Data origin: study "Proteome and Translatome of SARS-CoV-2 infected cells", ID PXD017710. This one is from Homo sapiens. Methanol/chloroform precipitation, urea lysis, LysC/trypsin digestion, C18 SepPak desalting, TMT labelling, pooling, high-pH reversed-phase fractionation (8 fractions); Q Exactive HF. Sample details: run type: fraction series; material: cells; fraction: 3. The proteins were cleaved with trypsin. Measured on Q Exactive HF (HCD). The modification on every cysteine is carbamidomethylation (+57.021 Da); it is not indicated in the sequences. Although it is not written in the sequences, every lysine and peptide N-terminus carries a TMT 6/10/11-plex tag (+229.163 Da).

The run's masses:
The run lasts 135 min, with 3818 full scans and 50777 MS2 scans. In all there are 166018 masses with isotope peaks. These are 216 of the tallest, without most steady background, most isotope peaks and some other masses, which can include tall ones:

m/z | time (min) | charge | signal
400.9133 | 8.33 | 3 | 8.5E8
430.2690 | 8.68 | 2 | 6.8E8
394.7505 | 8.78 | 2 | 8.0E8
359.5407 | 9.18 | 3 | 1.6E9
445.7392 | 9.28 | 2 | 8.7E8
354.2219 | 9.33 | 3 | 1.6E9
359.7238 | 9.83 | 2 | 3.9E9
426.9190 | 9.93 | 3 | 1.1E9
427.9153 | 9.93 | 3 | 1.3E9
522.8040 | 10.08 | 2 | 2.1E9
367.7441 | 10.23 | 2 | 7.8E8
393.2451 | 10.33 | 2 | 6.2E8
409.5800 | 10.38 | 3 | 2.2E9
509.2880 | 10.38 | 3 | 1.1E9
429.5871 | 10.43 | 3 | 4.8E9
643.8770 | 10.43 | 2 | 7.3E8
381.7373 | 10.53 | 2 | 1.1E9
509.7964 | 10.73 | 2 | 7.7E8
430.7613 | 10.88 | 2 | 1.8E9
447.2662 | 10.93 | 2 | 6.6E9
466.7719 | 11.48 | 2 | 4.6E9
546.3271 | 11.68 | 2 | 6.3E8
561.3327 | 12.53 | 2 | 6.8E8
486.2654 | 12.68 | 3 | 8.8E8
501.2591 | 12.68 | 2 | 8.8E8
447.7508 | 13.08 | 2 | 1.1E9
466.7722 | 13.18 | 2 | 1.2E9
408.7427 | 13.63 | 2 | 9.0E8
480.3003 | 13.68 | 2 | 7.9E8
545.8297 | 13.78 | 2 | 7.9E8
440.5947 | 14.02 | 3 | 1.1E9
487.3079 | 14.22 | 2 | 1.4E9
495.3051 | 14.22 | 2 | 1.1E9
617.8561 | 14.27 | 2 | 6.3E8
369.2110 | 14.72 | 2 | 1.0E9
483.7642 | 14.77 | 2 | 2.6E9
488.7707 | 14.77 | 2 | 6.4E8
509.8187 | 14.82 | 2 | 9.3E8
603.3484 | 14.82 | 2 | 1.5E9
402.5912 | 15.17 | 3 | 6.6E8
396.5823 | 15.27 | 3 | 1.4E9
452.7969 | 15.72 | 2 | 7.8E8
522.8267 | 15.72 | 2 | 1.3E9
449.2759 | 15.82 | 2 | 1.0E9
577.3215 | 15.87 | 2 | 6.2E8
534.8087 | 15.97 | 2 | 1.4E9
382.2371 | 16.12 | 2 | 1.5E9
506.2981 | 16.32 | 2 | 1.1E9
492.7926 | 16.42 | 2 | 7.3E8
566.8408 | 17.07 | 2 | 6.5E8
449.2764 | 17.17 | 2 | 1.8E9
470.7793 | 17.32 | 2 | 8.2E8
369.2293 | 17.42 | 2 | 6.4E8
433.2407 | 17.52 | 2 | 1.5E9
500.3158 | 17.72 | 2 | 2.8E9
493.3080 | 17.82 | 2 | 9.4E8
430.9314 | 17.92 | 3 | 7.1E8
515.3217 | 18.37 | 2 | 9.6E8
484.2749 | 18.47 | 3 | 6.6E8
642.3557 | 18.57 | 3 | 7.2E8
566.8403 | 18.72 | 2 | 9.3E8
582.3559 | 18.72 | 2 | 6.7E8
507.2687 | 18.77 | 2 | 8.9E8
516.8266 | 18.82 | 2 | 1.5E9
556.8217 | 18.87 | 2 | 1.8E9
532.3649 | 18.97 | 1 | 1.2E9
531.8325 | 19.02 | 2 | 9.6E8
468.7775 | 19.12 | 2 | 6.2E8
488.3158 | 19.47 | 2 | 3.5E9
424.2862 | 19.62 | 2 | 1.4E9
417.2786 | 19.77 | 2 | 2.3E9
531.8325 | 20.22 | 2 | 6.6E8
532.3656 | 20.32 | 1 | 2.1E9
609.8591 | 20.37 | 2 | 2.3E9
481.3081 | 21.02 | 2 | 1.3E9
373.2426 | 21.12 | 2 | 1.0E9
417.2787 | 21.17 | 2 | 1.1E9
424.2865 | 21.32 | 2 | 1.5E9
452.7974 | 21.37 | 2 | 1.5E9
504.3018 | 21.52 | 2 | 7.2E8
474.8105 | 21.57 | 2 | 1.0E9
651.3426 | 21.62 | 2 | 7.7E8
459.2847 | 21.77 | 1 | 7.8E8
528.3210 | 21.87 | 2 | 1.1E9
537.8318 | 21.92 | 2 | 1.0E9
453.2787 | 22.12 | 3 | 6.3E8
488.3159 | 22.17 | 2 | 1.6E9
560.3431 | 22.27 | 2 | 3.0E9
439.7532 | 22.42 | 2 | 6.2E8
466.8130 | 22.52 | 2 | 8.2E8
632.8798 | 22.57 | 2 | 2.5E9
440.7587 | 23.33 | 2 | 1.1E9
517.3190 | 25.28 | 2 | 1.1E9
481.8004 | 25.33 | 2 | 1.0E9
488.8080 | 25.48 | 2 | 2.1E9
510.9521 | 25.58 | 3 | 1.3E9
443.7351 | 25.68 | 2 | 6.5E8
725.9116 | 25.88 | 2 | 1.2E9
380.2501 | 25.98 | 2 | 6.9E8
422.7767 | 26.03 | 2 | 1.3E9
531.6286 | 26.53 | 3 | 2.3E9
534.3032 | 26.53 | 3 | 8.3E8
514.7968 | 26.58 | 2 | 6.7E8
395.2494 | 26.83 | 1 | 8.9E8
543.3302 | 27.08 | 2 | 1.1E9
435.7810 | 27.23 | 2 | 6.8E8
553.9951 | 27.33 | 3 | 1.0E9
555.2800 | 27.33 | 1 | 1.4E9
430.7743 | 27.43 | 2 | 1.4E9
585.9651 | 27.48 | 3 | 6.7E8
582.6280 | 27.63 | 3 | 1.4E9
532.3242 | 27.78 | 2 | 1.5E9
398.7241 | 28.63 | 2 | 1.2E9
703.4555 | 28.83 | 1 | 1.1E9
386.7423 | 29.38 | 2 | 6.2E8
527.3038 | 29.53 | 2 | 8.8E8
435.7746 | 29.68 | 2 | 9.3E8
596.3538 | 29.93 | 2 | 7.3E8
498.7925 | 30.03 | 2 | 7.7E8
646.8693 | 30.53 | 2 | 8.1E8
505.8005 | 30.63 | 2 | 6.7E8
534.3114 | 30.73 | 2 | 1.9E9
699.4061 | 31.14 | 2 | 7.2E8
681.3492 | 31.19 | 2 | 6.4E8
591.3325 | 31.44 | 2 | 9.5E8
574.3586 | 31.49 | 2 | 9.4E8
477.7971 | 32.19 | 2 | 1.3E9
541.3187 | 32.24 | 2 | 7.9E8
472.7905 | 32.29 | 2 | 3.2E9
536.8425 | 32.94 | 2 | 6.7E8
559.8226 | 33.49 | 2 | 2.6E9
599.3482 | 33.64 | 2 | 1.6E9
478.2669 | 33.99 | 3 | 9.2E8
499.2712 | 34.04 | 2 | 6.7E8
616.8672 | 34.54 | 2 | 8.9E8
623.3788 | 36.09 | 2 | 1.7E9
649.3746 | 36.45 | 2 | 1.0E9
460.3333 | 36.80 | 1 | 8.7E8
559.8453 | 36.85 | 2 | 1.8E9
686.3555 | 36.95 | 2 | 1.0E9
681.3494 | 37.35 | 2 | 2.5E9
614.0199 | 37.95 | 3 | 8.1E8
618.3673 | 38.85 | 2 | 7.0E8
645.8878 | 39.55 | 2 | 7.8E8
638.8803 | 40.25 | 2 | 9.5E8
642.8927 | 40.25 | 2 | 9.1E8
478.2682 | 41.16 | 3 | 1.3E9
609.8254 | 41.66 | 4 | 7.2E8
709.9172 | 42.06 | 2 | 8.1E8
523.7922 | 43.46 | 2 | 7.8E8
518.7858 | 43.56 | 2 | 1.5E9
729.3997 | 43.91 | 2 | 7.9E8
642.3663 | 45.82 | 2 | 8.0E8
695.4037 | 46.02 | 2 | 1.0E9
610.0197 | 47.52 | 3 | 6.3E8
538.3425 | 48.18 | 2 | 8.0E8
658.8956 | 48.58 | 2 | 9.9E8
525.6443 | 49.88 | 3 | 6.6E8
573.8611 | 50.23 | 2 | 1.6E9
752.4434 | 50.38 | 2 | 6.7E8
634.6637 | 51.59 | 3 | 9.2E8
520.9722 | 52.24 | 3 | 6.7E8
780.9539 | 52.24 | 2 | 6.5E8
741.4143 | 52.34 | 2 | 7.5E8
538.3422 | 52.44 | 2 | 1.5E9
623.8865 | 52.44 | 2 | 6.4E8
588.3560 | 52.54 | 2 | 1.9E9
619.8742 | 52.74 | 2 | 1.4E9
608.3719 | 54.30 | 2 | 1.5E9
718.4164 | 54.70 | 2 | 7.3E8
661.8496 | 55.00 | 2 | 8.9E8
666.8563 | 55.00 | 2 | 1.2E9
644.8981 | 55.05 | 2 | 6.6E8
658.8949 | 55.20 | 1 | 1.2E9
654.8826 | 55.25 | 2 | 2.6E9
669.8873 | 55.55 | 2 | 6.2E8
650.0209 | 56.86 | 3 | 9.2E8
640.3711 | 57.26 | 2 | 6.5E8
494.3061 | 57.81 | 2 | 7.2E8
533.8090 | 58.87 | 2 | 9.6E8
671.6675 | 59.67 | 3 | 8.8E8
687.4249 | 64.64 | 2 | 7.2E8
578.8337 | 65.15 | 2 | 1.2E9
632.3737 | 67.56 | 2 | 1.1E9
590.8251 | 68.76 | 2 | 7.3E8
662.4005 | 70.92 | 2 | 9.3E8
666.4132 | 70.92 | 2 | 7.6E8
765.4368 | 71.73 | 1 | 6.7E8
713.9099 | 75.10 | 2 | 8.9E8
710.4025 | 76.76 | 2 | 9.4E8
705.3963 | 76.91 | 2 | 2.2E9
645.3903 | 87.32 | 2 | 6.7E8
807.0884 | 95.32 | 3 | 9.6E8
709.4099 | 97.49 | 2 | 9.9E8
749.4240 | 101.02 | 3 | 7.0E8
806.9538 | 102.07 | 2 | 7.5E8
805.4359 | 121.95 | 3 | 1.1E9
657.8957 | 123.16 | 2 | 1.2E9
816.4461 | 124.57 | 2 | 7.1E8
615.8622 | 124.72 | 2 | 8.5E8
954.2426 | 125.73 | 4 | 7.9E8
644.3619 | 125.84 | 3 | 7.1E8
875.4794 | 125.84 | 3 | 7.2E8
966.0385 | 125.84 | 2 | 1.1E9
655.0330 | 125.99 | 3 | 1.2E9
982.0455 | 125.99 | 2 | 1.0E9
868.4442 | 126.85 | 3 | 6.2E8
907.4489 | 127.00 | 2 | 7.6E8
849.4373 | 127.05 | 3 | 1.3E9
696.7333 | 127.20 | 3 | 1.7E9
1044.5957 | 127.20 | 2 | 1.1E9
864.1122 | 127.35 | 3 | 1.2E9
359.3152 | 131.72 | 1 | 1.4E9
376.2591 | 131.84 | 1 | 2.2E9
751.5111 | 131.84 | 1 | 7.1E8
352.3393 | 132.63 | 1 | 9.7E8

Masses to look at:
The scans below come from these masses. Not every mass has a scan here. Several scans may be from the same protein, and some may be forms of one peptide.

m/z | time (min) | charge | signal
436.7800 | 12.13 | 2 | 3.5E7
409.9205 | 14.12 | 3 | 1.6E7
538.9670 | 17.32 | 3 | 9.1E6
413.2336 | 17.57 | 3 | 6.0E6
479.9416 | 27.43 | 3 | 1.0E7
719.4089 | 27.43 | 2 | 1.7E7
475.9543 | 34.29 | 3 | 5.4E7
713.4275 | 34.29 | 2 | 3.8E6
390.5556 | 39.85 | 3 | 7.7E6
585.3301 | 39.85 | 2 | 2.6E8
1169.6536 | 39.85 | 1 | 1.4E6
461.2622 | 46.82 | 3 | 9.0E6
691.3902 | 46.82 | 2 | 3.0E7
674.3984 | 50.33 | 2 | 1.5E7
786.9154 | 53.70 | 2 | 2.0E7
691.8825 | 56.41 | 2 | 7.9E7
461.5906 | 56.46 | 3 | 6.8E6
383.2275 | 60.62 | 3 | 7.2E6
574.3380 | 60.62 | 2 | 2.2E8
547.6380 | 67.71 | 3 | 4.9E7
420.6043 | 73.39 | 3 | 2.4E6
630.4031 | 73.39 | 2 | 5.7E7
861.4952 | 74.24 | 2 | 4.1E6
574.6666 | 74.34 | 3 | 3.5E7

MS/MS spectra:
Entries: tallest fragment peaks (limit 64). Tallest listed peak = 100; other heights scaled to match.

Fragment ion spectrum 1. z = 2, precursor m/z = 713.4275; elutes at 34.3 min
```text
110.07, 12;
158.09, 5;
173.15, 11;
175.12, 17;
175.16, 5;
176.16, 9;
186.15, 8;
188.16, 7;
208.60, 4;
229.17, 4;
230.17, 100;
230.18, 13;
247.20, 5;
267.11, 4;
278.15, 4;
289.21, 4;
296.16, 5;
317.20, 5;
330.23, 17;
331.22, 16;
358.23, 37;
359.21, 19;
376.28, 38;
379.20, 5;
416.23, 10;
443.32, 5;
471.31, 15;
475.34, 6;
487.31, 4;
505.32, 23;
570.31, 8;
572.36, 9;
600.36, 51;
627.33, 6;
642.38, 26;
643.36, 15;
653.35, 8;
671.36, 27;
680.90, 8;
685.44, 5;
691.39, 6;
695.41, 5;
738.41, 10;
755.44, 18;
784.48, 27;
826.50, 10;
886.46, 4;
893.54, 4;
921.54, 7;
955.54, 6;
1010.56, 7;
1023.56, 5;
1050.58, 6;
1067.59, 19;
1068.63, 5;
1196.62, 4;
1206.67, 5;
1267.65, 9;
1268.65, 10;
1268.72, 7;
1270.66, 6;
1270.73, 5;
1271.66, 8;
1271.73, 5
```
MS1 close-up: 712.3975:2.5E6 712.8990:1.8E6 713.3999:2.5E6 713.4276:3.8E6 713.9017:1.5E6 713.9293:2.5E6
Possible identities:
#1 QLEIAHEK, probability 0.99
Protein: Alpha-2-macroglobulin receptor-associated protein (LRPAP1, P30533)
Marked peaks: 376.28 [y1] | 505.32 [y2] | 642.38 [y3] | 826.50 [y5] | 955.54 [y6] | 1068.63 [y7] | 358.23 [b1] | 471.31 [b2] | 600.36 [b3] | 784.48 [b5] | 921.54 [b6] | 1050.58 [b7] | 487.31 [y2-H2O] | 695.41 [y4-H2O] | 330.23 [a1] | 443.32 [a2] | 572.36 [a3] | 893.54 [a6] | 110.07 [immonium H] | 230.17 [intact tag]

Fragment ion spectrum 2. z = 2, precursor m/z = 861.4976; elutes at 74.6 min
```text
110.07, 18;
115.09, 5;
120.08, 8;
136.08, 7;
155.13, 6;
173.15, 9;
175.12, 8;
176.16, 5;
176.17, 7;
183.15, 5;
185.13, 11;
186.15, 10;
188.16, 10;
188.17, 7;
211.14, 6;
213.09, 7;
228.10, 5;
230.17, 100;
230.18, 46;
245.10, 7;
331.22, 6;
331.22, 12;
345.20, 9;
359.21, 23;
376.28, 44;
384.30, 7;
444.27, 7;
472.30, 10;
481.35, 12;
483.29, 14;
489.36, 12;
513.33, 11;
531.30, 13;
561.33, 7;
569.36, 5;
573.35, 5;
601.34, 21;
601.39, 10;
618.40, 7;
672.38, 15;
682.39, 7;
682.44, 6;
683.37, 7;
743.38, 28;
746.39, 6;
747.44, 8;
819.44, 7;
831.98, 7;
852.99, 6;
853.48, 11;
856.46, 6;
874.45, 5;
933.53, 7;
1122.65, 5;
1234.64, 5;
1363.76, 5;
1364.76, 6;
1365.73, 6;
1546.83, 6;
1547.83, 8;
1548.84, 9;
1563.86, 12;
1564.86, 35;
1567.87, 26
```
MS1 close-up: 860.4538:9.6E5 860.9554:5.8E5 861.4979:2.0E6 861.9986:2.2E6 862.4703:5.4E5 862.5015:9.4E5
Possible identities:
#1 ELEAFREELK, probability 0.99
Protein: Alpha-2-macroglobulin receptor-associated protein (LRPAP1, P30533)
Marked peaks: 376.28 [y1] | 489.36 [y2] | 618.40 [y3] | 747.44 [y4] | 561.33 [y7++] | 682.39 [y9++] | 359.21 [b1] | 472.30 [b2] | 601.34 [b3] | 672.38 [b4] | 819.44 [b5] | 331.22 [a1] | 573.35 [a3] | 852.99 [precursor-NH3++] | 120.08 [immonium F] | 230.17 [intact tag] | 853.48 [precursor-NH3++ isotope]

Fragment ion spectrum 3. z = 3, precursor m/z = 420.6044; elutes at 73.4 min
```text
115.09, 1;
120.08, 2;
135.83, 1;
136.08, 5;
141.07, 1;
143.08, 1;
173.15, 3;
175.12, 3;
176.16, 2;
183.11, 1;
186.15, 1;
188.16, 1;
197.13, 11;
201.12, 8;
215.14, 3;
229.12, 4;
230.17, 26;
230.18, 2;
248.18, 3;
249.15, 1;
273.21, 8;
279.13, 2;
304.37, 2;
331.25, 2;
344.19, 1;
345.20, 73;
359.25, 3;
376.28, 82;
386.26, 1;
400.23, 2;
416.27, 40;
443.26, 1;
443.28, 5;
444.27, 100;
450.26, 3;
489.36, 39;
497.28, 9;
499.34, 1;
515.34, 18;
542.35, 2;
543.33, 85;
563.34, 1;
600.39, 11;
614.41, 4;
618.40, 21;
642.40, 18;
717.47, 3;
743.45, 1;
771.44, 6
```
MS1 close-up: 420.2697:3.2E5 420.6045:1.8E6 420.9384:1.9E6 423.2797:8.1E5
Possible identities:
#1 DVVVELK, probability 0.99
Protein: U6 snRNA-associated Sm-like protein LSm2 (LSM2, Q9Y333)
Marked peaks: 376.28 [y1] | 489.36 [y2] | 618.40 [y3] | 717.47 [y4] | 345.20 [b1] | 444.27 [b2] | 543.33 [b3] | 642.40 [b4] | 771.44 [b5] | 359.25 [y1-NH3] | 600.39 [y3-H2O] | 416.27 [a2] | 515.34 [a3] | 614.41 [a4] | 743.45 [a5] | 201.12 [int(VE-CO)] | 229.12 [int(VE)] | 230.17 [intact tag]

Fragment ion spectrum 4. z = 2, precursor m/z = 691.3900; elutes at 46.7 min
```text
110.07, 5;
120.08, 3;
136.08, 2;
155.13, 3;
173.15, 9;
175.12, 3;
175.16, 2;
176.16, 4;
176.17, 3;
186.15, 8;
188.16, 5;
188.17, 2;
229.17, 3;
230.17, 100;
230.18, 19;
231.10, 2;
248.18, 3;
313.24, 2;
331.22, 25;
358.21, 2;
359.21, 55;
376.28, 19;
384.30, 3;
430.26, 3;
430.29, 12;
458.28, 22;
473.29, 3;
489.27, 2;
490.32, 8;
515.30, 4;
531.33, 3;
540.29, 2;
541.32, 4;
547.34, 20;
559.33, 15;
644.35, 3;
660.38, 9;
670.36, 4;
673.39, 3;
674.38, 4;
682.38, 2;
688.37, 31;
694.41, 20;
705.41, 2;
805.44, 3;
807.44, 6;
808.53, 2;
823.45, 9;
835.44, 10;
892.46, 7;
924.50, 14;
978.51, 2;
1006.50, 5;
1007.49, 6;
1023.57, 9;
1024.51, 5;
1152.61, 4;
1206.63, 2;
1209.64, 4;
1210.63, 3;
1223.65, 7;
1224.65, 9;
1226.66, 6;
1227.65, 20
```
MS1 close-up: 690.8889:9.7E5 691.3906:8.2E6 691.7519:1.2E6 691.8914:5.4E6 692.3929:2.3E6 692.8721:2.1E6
Possible identities:
#1 EVTEFGNK, probability 0.99
Protein: Prostaglandin E synthase 2 (PTGES2, Q9H7Z7)
Marked peaks: 376.28 [y1] | 490.32 [y2] | 547.34 [y3] | 694.41 [y4] | 823.45 [y5] | 924.50 [y6] | 1023.57 [y7] | 359.21 [b1] | 458.28 [b2] | 559.33 [b3] | 688.37 [b4] | 835.44 [b5] | 892.46 [b6] | 1006.50 [b7] | 473.29 [y2-NH3] | 805.44 [y5-H2O] | 541.32 [b3-H2O] | 670.36 [b4-H2O] | 331.22 [a1] | 430.29 [a2] | 531.33 [a3] | 660.38 [a4] | 807.44 [a5] | 978.51 [a7] | 682.38 [precursor-H2O++] | 231.10 [int(TE)] | 120.08 [immonium F] | 230.17 [intact tag]

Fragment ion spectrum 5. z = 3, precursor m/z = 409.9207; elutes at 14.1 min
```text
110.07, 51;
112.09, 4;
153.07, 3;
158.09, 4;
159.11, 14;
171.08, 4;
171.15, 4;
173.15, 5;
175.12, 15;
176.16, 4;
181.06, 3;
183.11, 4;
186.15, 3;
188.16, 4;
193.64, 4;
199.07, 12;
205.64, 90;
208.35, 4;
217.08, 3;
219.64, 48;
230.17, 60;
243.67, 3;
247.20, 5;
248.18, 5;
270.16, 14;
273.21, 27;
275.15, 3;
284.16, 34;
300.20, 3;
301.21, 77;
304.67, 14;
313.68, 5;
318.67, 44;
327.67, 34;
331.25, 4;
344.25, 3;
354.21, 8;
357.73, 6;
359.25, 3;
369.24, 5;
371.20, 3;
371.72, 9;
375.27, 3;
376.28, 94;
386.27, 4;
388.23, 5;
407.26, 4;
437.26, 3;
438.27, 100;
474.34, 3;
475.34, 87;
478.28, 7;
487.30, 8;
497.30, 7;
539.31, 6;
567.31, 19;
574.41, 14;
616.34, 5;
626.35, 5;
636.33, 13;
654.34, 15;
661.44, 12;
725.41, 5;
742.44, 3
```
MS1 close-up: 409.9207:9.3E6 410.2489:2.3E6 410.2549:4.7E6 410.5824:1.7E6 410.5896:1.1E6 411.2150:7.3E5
Possible identities:
#1 AHESVVK, probability 0.99
Protein: Cytochrome c oxidase subunit 4 isoform 1, mitochondrial (COX4I1, P13073)
Marked peaks: 376.28 [y1] | 475.34 [y2] | 574.41 [y3] | 661.44 [y4] | 301.21 [b1] | 438.27 [b2] | 219.64 [b2++] | 567.31 [b3] | 284.16 [b3++] | 654.34 [b4] | 327.67 [b4++] | 359.25 [y1-NH3] | 275.15 [b3-H2O++] | 636.33 [b4-H2O] | 318.67 [b4-H2O++] | 273.21 [a1] | 539.31 [a3] | 626.35 [a4] | 199.07 [int(ES-H2O)] | 217.08 [int(ES)] | 110.07 [immonium H] | 230.17 [intact tag]

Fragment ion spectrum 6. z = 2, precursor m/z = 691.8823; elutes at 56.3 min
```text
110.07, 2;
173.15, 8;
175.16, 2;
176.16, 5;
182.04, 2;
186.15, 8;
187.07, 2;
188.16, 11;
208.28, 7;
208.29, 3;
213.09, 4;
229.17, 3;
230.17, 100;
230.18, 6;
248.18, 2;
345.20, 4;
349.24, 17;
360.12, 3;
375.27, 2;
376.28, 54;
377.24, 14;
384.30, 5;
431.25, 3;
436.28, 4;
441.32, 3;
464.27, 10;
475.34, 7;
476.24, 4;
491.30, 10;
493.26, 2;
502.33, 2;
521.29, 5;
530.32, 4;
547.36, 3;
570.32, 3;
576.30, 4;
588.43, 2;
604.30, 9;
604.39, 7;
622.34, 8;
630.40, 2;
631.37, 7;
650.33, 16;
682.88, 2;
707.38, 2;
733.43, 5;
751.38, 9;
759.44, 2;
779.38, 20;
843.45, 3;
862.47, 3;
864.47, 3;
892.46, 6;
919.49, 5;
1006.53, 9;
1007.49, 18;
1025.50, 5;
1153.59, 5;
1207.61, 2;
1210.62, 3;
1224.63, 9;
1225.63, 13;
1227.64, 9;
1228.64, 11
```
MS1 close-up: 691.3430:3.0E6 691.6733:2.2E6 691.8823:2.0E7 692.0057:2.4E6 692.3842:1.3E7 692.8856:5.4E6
Possible identities:
#1 FSGEELDK, probability 0.99
Protein: Alpha-2-macroglobulin receptor-associated protein (LRPAP1, P30533)
Marked peaks: 376.28 [y1] | 491.30 [y2] | 604.39 [y3] | 733.43 [y4] | 862.47 [y5] | 919.49 [y6] | 1006.53 [y7] | 377.24 [b1] | 464.27 [b2] | 521.29 [b3] | 650.33 [b4] | 779.38 [b5] | 892.46 [b6] | 1007.49 [b7] | 349.24 [a1] | 436.28 [a2] | 622.34 [a4] | 751.38 [a5] | 864.47 [a6] | 682.88 [precursor-H2O++] | 230.17 [intact tag]

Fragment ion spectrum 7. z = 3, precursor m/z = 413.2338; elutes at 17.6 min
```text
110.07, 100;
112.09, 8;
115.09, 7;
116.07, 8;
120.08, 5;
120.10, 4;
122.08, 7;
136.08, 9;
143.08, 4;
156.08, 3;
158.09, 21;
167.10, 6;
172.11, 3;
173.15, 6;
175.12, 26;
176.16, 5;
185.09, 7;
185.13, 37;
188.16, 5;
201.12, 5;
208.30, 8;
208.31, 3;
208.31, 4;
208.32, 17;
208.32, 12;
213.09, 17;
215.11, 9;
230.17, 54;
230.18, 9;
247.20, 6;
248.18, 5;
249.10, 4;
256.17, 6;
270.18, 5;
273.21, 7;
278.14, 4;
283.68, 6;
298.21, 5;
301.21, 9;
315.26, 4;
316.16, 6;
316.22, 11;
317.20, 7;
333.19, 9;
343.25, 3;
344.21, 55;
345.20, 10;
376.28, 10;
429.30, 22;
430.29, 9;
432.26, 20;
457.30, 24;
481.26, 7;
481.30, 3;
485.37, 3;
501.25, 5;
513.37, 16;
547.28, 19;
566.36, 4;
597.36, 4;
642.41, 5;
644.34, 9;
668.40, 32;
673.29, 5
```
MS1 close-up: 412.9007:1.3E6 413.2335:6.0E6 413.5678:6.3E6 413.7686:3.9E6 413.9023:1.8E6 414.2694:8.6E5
Possible identities:
#1 NLHPDVTGR, probability 0.99
Protein: S-phase kinase-associated protein 2 (SKP2, Q13309)
Marked peaks: 175.12 [y1] | 333.19 [y3] | 432.26 [y4] | 547.28 [y5] | 644.34 [y6] | 344.21 [b1] | 457.30 [b2] | 158.09 [y1-NH3] | 215.11 [y2-NH3] | 316.16 [y3-NH3] | 316.22 [a1] | 429.30 [a2] | 566.36 [a3] | 185.09 [int(PD-CO)] | 201.12 [int(VT)] | 213.09 [int(PD)] | 110.07 [immonium H] | 112.09 [immonium R-NH3] | 230.17 [intact tag]

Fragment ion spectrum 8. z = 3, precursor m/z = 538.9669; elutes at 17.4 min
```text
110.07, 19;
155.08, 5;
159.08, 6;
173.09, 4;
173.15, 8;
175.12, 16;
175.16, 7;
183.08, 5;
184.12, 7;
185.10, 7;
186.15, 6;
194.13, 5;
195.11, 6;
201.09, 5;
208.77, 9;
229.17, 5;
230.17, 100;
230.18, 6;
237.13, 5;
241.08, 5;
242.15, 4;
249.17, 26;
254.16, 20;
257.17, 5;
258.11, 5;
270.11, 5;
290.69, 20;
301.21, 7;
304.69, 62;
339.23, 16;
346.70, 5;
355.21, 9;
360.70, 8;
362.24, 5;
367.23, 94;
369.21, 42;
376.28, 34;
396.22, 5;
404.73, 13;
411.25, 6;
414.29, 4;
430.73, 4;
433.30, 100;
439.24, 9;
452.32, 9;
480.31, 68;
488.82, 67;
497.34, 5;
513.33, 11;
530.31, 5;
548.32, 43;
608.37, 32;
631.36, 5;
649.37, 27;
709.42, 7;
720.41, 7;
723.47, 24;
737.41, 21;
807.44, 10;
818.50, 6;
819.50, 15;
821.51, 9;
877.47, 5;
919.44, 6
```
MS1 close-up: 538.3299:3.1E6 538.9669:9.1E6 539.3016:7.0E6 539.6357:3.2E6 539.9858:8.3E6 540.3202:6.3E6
Possible identities:
#1 HLQEASATDGK, probability 0.99
Protein: Protein GPR107 (GPR107, Q5VW38)
Marked peaks: 376.28 [y1] | 433.30 [y2] | 548.32 [y3] | 649.37 [y4] | 720.41 [y5] | 807.44 [y6] | 367.23 [b1] | 184.12 [b1++] | 480.31 [b2] | 608.37 [b3] | 304.69 [b3++] | 737.41 [b4] | 369.21 [b4++] | 404.73 [b5++] | 530.31 [y3-H2O] | 631.36 [y4-H2O] | 360.70 [b4-NH3++] | 396.22 [b5-NH3++] | 877.47 [b6-H2O] | 439.24 [b6-H2O++] | 339.23 [a1] | 452.32 [a2] | 709.42 [a4] | 155.08 [int(AT-H2O)] | 159.08 [int(AS)] | 173.09 [int(AT)] | 183.08 [int(EA-H2O)] | 201.09 [int(EA)] | 242.15 [int(LQ)] | 258.11 [int(QE)] | 110.07 [immonium H] | 230.17 [intact tag]

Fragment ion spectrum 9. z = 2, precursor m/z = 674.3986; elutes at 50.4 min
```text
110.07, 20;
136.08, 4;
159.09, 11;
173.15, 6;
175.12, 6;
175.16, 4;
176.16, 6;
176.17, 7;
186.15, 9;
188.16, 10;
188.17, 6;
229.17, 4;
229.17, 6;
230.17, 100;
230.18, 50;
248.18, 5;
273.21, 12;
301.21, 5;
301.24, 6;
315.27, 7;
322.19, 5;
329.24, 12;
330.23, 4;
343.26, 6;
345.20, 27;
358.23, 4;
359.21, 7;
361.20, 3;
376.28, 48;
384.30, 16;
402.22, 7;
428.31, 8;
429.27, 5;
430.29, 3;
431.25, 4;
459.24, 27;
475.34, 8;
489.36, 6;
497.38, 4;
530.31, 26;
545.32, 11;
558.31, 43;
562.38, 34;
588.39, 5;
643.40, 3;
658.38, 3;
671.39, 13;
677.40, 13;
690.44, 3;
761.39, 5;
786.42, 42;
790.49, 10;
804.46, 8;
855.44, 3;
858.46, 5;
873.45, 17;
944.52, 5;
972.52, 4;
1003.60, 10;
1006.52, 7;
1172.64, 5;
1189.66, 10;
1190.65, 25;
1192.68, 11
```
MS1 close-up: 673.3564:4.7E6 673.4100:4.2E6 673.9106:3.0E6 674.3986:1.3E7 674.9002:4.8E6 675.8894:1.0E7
Possible identities:
#1 DGGVIDSVK, probability 0.99
Protein: PDZ domain-containing protein GIPC2 (GIPC2, Q8TF65)
Marked peaks: 376.28 [y1] | 475.34 [y2] | 562.38 [y3] | 677.40 [y4] | 790.49 [y5] | 1003.60 [y8] | 345.20 [b1] | 402.22 [b2] | 459.24 [b3] | 558.31 [b4] | 671.39 [b5] | 786.42 [b6] | 873.45 [b7] | 972.52 [b8] | 855.44 [b7-H2O] | 431.25 [a3] | 530.31 [a4] | 643.40 [a5] | 944.52 [a8] | 230.17 [intact tag]

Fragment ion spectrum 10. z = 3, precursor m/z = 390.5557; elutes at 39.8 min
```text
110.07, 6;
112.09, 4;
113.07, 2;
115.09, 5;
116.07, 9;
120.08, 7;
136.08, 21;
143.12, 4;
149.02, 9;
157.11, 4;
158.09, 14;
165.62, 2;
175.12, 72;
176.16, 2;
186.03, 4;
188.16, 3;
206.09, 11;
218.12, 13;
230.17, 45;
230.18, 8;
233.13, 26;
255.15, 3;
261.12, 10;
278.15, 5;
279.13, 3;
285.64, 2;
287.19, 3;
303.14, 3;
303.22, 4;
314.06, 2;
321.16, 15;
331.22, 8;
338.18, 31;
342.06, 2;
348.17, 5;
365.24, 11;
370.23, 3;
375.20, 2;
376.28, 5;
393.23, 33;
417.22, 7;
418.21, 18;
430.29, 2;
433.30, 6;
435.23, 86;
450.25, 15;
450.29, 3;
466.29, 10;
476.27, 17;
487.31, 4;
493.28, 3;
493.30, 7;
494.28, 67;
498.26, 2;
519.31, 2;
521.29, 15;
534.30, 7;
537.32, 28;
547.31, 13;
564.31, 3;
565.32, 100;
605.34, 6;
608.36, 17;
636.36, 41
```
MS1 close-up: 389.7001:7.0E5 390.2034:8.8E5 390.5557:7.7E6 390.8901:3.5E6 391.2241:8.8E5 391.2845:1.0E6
Possible identities:
#1 YTAAVPYR, probability 0.99
Protein: 7-dehydrocholesterol reductase (DHCR7, Q9UBM7)
Marked peaks: 175.12 [y1] | 338.18 [y2] | 435.23 [y3] | 218.12 [y3++] | 534.30 [y4] | 605.34 [y5] | 393.23 [b1] | 494.28 [b2] | 565.32 [b3] | 636.36 [b4] | 157.11 [y1-H2O] | 158.09 [y1-NH3] | 321.16 [y2-NH3] | 417.22 [y3-H2O] | 418.21 [y3-NH3] | 476.27 [b2-H2O] | 547.31 [b3-H2O] | 365.24 [a1] | 466.29 [a2] | 537.32 [a3] | 608.36 [a4] | 233.13 [int(PY-CO)] | 261.12 [int(PY)] | 112.09 [immonium R-NH3] | 136.08 [immonium Y] | 230.17 [intact tag]

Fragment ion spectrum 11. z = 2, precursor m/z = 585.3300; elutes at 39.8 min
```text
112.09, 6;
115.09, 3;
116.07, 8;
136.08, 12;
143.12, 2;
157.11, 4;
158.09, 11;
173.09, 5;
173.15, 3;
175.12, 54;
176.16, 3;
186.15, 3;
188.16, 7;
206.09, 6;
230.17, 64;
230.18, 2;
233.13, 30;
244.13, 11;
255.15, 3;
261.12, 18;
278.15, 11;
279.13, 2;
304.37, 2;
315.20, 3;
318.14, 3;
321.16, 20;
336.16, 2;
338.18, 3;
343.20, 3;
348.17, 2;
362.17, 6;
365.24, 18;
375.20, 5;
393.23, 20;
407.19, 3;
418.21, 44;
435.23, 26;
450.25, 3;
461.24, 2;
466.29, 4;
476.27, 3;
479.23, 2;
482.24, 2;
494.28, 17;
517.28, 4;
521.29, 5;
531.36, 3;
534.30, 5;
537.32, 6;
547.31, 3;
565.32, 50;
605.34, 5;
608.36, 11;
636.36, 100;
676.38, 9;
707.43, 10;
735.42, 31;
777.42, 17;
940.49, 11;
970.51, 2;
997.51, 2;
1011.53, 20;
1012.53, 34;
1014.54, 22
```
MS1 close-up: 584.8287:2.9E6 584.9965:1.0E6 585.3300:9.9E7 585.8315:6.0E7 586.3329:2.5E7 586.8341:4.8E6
The same neutral mass as scan 10, at another charge and at about the same time. Recurring here: scan 10's b2, b3, b4, y1, y2, y3, y4 and y5.
Possible identities:
#1 YTAAVPYR, probability 0.99
Protein: 7-dehydrocholesterol reductase (DHCR7, Q9UBM7)
Marked peaks: 175.12 [y1] | 338.18 [y2] | 435.23 [y3] | 534.30 [y4] | 605.34 [y5] | 676.38 [y6] | 777.42 [y7] | 393.23 [b1] | 494.28 [b2] | 565.32 [b3] | 636.36 [b4] | 735.42 [b5] | 157.11 [y1-H2O] | 158.09 [y1-NH3] | 321.16 [y2-NH3] | 418.21 [y3-NH3] | 517.28 [y4-NH3] | 476.27 [b2-H2O] | 547.31 [b3-H2O] | 365.24 [a1] | 466.29 [a2] | 537.32 [a3] | 608.36 [a4] | 707.43 [a5] | 173.09 [int(TA)] | 233.13 [int(PY-CO)] | 244.13 [int(TAA)] | 261.12 [int(PY)] | 343.20 [int(TAAV)] | 112.09 [immonium R-NH3] | 136.08 [immonium Y] | 230.17 [intact tag]

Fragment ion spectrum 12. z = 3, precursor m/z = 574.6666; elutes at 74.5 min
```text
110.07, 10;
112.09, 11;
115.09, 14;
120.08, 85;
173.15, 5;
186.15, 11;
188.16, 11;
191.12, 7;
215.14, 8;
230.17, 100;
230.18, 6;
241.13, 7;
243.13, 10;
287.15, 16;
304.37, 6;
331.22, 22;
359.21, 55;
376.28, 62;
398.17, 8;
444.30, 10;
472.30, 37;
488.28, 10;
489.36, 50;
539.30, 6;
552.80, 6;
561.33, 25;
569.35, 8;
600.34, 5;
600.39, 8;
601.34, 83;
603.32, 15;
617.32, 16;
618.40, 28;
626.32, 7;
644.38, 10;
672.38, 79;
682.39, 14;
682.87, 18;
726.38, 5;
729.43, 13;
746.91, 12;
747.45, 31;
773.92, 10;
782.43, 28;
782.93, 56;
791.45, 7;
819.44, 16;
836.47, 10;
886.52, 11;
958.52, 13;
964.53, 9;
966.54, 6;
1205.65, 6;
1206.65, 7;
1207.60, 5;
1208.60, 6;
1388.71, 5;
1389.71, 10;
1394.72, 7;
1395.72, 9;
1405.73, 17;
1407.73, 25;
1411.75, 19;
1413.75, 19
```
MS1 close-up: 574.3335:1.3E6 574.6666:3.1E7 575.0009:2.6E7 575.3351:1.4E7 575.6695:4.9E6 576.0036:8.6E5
The same neutral mass as scan 2, in a different charge state and at about the same time. Shared peaks include that scan's b4, b5, y1, y2, y3, y4, y7++ and y9++.
Possible identities:
#1 ELEAFREELK, probability 0.99
Protein: Alpha-2-macroglobulin receptor-associated protein (LRPAP1, P30533)
Marked peaks: 376.28 [y1] | 489.36 [y2] | 618.40 [y3] | 747.45 [y4] | 561.33 [y7++] | 682.39 [y9++] | 359.21 [b1] | 472.30 [b2] | 601.34 [b3] | 672.38 [b4] | 819.44 [b5] | 488.28 [b6++] | 552.80 [b7++] | 617.32 [b8++] | 600.39 [y3-H2O] | 729.43 [y4-H2O] | 886.52 [y5-NH3] | 958.52 [b6-NH3] | 331.22 [a1] | 444.30 [a2] | 644.38 [a4] | 791.45 [a5] | 215.14 [int(LE-CO)] | 243.13 [int(LE)] | 112.09 [immonium R-NH3] | 120.08 [immonium F] | 230.17 [intact tag]

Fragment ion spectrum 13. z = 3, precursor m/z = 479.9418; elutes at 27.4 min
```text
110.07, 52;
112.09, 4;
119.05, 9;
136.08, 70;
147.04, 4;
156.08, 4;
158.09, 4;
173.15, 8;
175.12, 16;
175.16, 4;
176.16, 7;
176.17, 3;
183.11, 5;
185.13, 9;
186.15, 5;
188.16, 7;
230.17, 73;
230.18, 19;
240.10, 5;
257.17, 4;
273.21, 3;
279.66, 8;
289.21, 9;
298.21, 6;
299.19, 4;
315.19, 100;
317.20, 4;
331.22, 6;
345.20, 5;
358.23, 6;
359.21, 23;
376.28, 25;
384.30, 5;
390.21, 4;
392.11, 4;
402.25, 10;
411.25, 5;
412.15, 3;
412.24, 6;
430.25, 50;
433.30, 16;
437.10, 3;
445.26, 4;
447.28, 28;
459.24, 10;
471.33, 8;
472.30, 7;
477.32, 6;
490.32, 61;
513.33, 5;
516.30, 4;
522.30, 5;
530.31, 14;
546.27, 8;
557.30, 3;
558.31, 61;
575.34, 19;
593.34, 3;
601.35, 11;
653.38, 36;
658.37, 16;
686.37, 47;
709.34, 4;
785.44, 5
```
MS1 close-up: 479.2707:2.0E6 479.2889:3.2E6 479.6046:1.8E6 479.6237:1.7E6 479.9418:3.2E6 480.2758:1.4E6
Possible identities:
#1 EAQQVYGGK, probability 0.99
Protein: Prostaglandin E synthase 2 (PTGES2, Q9H7Z7)
Marked peaks: 376.28 [y1] | 433.30 [y2] | 490.32 [y3] | 653.38 [y4] | 359.21 [b1] | 430.25 [b2] | 558.31 [b3] | 686.37 [b4] | 785.44 [b5] | 412.24 [b2-H2O] | 331.22 [a1] | 402.25 [a2] | 530.31 [a3] | 658.37 [a4] | 136.08 [immonium Y] | 230.17 [intact tag]

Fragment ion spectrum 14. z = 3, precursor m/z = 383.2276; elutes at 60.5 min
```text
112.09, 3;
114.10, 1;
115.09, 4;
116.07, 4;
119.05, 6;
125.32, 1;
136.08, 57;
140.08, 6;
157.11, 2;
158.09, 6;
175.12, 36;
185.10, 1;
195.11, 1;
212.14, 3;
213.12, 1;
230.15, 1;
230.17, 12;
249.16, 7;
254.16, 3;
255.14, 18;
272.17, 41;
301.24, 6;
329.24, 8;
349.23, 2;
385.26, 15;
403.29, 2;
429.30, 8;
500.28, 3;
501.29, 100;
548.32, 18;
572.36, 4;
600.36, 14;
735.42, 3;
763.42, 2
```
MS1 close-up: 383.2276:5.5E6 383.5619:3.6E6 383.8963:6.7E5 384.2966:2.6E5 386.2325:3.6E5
Possible identities:
#1 VGDVYIPR, probability 0.99
Protein: Serine/arginine-rich splicing factor 2 (SRSF2, Q01130) (or a close relative)
Marked peaks: 175.12 [y1] | 272.17 [y2] | 385.26 [y3] | 548.32 [y4] | 329.24 [b1] | 501.29 [b3] | 600.36 [b4] | 763.42 [b5] | 157.11 [y1-H2O] | 158.09 [y1-NH3] | 254.16 [y2-H2O] | 255.14 [y2-NH3] | 301.24 [a1] | 572.36 [a4] | 735.42 [a5] | 112.09 [immonium R-NH3] | 136.08 [immonium Y] | 230.17 [intact tag]

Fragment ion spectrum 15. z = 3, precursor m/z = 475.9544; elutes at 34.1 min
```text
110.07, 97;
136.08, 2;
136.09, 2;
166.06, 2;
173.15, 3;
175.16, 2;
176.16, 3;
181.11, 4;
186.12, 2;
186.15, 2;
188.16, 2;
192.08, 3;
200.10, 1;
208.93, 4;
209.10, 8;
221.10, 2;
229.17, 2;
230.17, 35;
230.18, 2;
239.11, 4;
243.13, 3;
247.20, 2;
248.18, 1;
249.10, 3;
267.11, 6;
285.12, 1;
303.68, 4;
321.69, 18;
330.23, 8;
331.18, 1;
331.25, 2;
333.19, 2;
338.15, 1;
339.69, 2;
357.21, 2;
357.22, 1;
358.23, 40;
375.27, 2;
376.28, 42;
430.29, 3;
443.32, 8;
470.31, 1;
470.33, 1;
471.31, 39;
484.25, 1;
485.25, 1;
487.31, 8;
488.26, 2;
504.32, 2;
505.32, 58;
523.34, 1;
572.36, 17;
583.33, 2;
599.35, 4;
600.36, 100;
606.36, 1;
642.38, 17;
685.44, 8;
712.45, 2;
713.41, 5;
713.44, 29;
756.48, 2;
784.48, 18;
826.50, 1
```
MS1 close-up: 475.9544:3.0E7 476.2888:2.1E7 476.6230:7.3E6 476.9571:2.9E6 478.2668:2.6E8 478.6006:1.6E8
The same neutral mass as scan 1, at another charge and at about the same time. The peaks in common include that scan's b1, b2, b3, b5, y1, y2, y3 and y5.
Possible identities:
#1 QLEIAHEK, probability 0.99
Protein: Alpha-2-macroglobulin receptor-associated protein (LRPAP1, P30533)
Marked peaks: 376.28 [y1] | 505.32 [y2] | 642.38 [y3] | 321.69 [y3++] | 713.41 [y4] | 357.21 [y4++] | 826.50 [y5] | 358.23 [b1] | 471.31 [b2] | 600.36 [b3] | 713.44 [b4] | 784.48 [b5] | 487.31 [y2-H2O] | 583.33 [b3-NH3] | 330.23 [a1] | 443.32 [a2] | 572.36 [a3] | 685.44 [a4] | 756.48 [a5] | 181.11 [int(AH-CO)] | 209.10 [int(AH)] | 239.11 [int(HE-CO)] | 243.13 [int(LE)] | 249.10 [int(HE-H2O)] | 267.11 [int(HE)] | 338.15 [int(AHE)] | 110.07 [immonium H] | 230.17 [intact tag]

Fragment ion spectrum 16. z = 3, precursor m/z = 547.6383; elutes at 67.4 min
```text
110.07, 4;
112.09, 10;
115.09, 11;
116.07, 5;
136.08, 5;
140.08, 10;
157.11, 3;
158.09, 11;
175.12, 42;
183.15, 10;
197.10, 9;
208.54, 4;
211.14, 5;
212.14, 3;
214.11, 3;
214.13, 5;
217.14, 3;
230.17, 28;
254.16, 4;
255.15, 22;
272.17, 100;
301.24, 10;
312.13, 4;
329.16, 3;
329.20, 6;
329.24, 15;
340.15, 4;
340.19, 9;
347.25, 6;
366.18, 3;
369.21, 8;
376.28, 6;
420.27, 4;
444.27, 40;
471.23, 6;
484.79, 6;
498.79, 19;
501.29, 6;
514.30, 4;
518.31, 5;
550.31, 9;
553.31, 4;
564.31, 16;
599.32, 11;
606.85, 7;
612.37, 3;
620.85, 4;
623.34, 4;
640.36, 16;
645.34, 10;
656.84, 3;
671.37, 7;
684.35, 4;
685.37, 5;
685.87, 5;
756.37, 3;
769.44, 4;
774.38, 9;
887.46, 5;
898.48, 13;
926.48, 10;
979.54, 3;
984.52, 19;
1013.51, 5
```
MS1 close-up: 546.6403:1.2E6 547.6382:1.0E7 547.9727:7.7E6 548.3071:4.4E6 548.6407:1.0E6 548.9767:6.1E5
Possible identities: unknown

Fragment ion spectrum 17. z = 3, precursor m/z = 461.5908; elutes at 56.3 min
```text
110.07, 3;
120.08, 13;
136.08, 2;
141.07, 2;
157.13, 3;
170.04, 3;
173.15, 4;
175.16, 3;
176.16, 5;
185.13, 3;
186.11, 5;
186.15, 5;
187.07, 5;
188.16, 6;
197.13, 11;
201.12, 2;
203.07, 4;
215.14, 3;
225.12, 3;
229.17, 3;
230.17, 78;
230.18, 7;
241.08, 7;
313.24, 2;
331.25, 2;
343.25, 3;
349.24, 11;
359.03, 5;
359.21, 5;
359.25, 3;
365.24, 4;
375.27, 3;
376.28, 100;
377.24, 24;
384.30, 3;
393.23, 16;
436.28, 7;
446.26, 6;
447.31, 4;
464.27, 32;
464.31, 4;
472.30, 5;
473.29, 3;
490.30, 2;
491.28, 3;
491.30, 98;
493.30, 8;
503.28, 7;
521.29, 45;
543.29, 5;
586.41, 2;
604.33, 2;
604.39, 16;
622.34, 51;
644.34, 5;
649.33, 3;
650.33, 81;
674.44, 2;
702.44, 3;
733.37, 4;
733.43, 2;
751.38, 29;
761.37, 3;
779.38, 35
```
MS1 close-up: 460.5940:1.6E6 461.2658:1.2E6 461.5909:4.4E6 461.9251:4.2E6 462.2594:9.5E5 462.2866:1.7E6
Same neutral mass as scan 6, in a different charge state and at about the same time. Recurring here: that scan's b2, b3, b4, b5, y1, y2, y3 and y4.
Possible identities:
#1 FSGEELDK, probability 0.99
Protein: Alpha-2-macroglobulin receptor-associated protein (LRPAP1, P30533)
Marked peaks: 376.28 [y1] | 491.30 [y2] | 604.39 [y3] | 733.43 [y4] | 377.24 [b1] | 464.27 [b2] | 521.29 [b3] | 650.33 [b4] | 779.38 [b5] | 359.25 [y1-NH3] | 473.29 [y2-H2O] | 446.26 [b2-H2O] | 503.28 [b3-H2O] | 761.37 [b5-H2O] | 349.24 [a1] | 436.28 [a2] | 493.30 [a3] | 622.34 [a4] | 751.38 [a5] | 187.07 [int(GE)] | 120.08 [immonium F] | 230.17 [intact tag]

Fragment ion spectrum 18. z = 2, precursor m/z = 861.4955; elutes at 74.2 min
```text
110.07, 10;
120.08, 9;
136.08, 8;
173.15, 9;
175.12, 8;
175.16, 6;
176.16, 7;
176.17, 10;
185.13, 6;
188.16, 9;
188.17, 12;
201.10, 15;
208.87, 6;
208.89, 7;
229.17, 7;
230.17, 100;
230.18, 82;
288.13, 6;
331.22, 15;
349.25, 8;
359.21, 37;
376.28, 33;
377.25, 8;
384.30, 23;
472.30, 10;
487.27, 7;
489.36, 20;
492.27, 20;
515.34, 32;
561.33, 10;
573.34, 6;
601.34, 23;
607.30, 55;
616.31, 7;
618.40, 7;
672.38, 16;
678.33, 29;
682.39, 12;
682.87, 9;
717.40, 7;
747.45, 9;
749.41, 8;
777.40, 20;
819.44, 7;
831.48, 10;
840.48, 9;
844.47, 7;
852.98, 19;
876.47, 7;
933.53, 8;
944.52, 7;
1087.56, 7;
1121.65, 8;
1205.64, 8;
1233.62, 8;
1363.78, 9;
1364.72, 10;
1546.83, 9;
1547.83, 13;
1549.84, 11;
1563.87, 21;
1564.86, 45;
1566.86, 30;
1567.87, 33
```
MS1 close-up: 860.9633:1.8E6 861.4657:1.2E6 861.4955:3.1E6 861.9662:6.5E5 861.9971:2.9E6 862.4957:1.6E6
Same neutral mass as scan 12, at another charge and at about the same time. Recurring here: scan 12's b4, b5, y1, y2, y3, y4, y7++ and y9++.
Possible identities:
#1 ELEAFREELK, probability 0.99
Protein: Alpha-2-macroglobulin receptor-associated protein (LRPAP1, P30533)
Marked peaks: 376.28 [y1] | 489.36 [y2] | 618.40 [y3] | 747.45 [y4] | 1121.65 [y7] | 561.33 [y7++] | 1363.78 [y9] | 682.39 [y9++] | 359.21 [b1] | 472.30 [b2] | 601.34 [b3] | 672.38 [b4] | 819.44 [b5] | 1233.62 [b8] | 1087.56 [b7-NH3] | 331.22 [a1] | 573.34 [a3] | 1205.64 [a8] | 852.98 [precursor-NH3++] | 120.08 [immonium F] | 230.17 [intact tag]

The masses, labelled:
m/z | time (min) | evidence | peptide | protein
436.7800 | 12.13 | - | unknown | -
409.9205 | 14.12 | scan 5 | AHESVVK | COX4I1
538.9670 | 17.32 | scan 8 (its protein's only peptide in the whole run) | HLQEASATDGK | GPR107 (rests on one peptide)
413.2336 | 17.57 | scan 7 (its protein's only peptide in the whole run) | NLHPDVTGR | SKP2 (rests on one peptide)
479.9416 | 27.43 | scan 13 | EAQQVYGGK | PTGES2
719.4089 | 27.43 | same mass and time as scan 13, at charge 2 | EAQQVYGGK | PTGES2
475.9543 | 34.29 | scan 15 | QLEIAHEK | LRPAP1
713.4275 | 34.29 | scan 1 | QLEIAHEK | LRPAP1
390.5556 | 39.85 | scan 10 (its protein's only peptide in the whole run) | YTAAVPYR | DHCR7 (rests on one peptide)
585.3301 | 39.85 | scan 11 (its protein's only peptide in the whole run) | YTAAVPYR | DHCR7 (rests on one peptide)
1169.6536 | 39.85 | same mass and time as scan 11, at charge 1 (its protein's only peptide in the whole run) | YTAAVPYR | DHCR7 (rests on one peptide)
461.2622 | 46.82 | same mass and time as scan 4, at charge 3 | EVTEFGNK | PTGES2
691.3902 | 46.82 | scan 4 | EVTEFGNK | PTGES2
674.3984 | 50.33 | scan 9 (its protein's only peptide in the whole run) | DGGVIDSVK | GIPC2 (rests on one peptide)
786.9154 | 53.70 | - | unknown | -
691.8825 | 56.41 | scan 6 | FSGEELDK | LRPAP1
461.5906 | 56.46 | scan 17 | FSGEELDK | LRPAP1
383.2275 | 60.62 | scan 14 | VGDVYIPR | SRSF2 (or a close relative)
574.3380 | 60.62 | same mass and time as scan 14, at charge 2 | VGDVYIPR | SRSF2 (or a close relative)
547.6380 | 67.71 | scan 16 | unknown | -
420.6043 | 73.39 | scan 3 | DVVVELK | LSM2
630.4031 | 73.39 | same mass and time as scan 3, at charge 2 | DVVVELK | LSM2
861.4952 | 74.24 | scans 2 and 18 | ELEAFREELK | LRPAP1
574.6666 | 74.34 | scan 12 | ELEAFREELK | LRPAP1

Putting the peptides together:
- Scans 1, 2, 6, 12, 15, 17 and 18: 3 peptides of Alpha-2-macroglobulin receptor-associated protein (LRPAP1, P30533). These scans cover residues 164-171, 273-282 and 297-304 of its 357 residues.
- Scans 4 and 13: 2 peptides of Prostaglandin E synthase 2 (PTGES2, Q9H7Z7). These scans cover residues 201-208 and 217-225 of its 377 residues.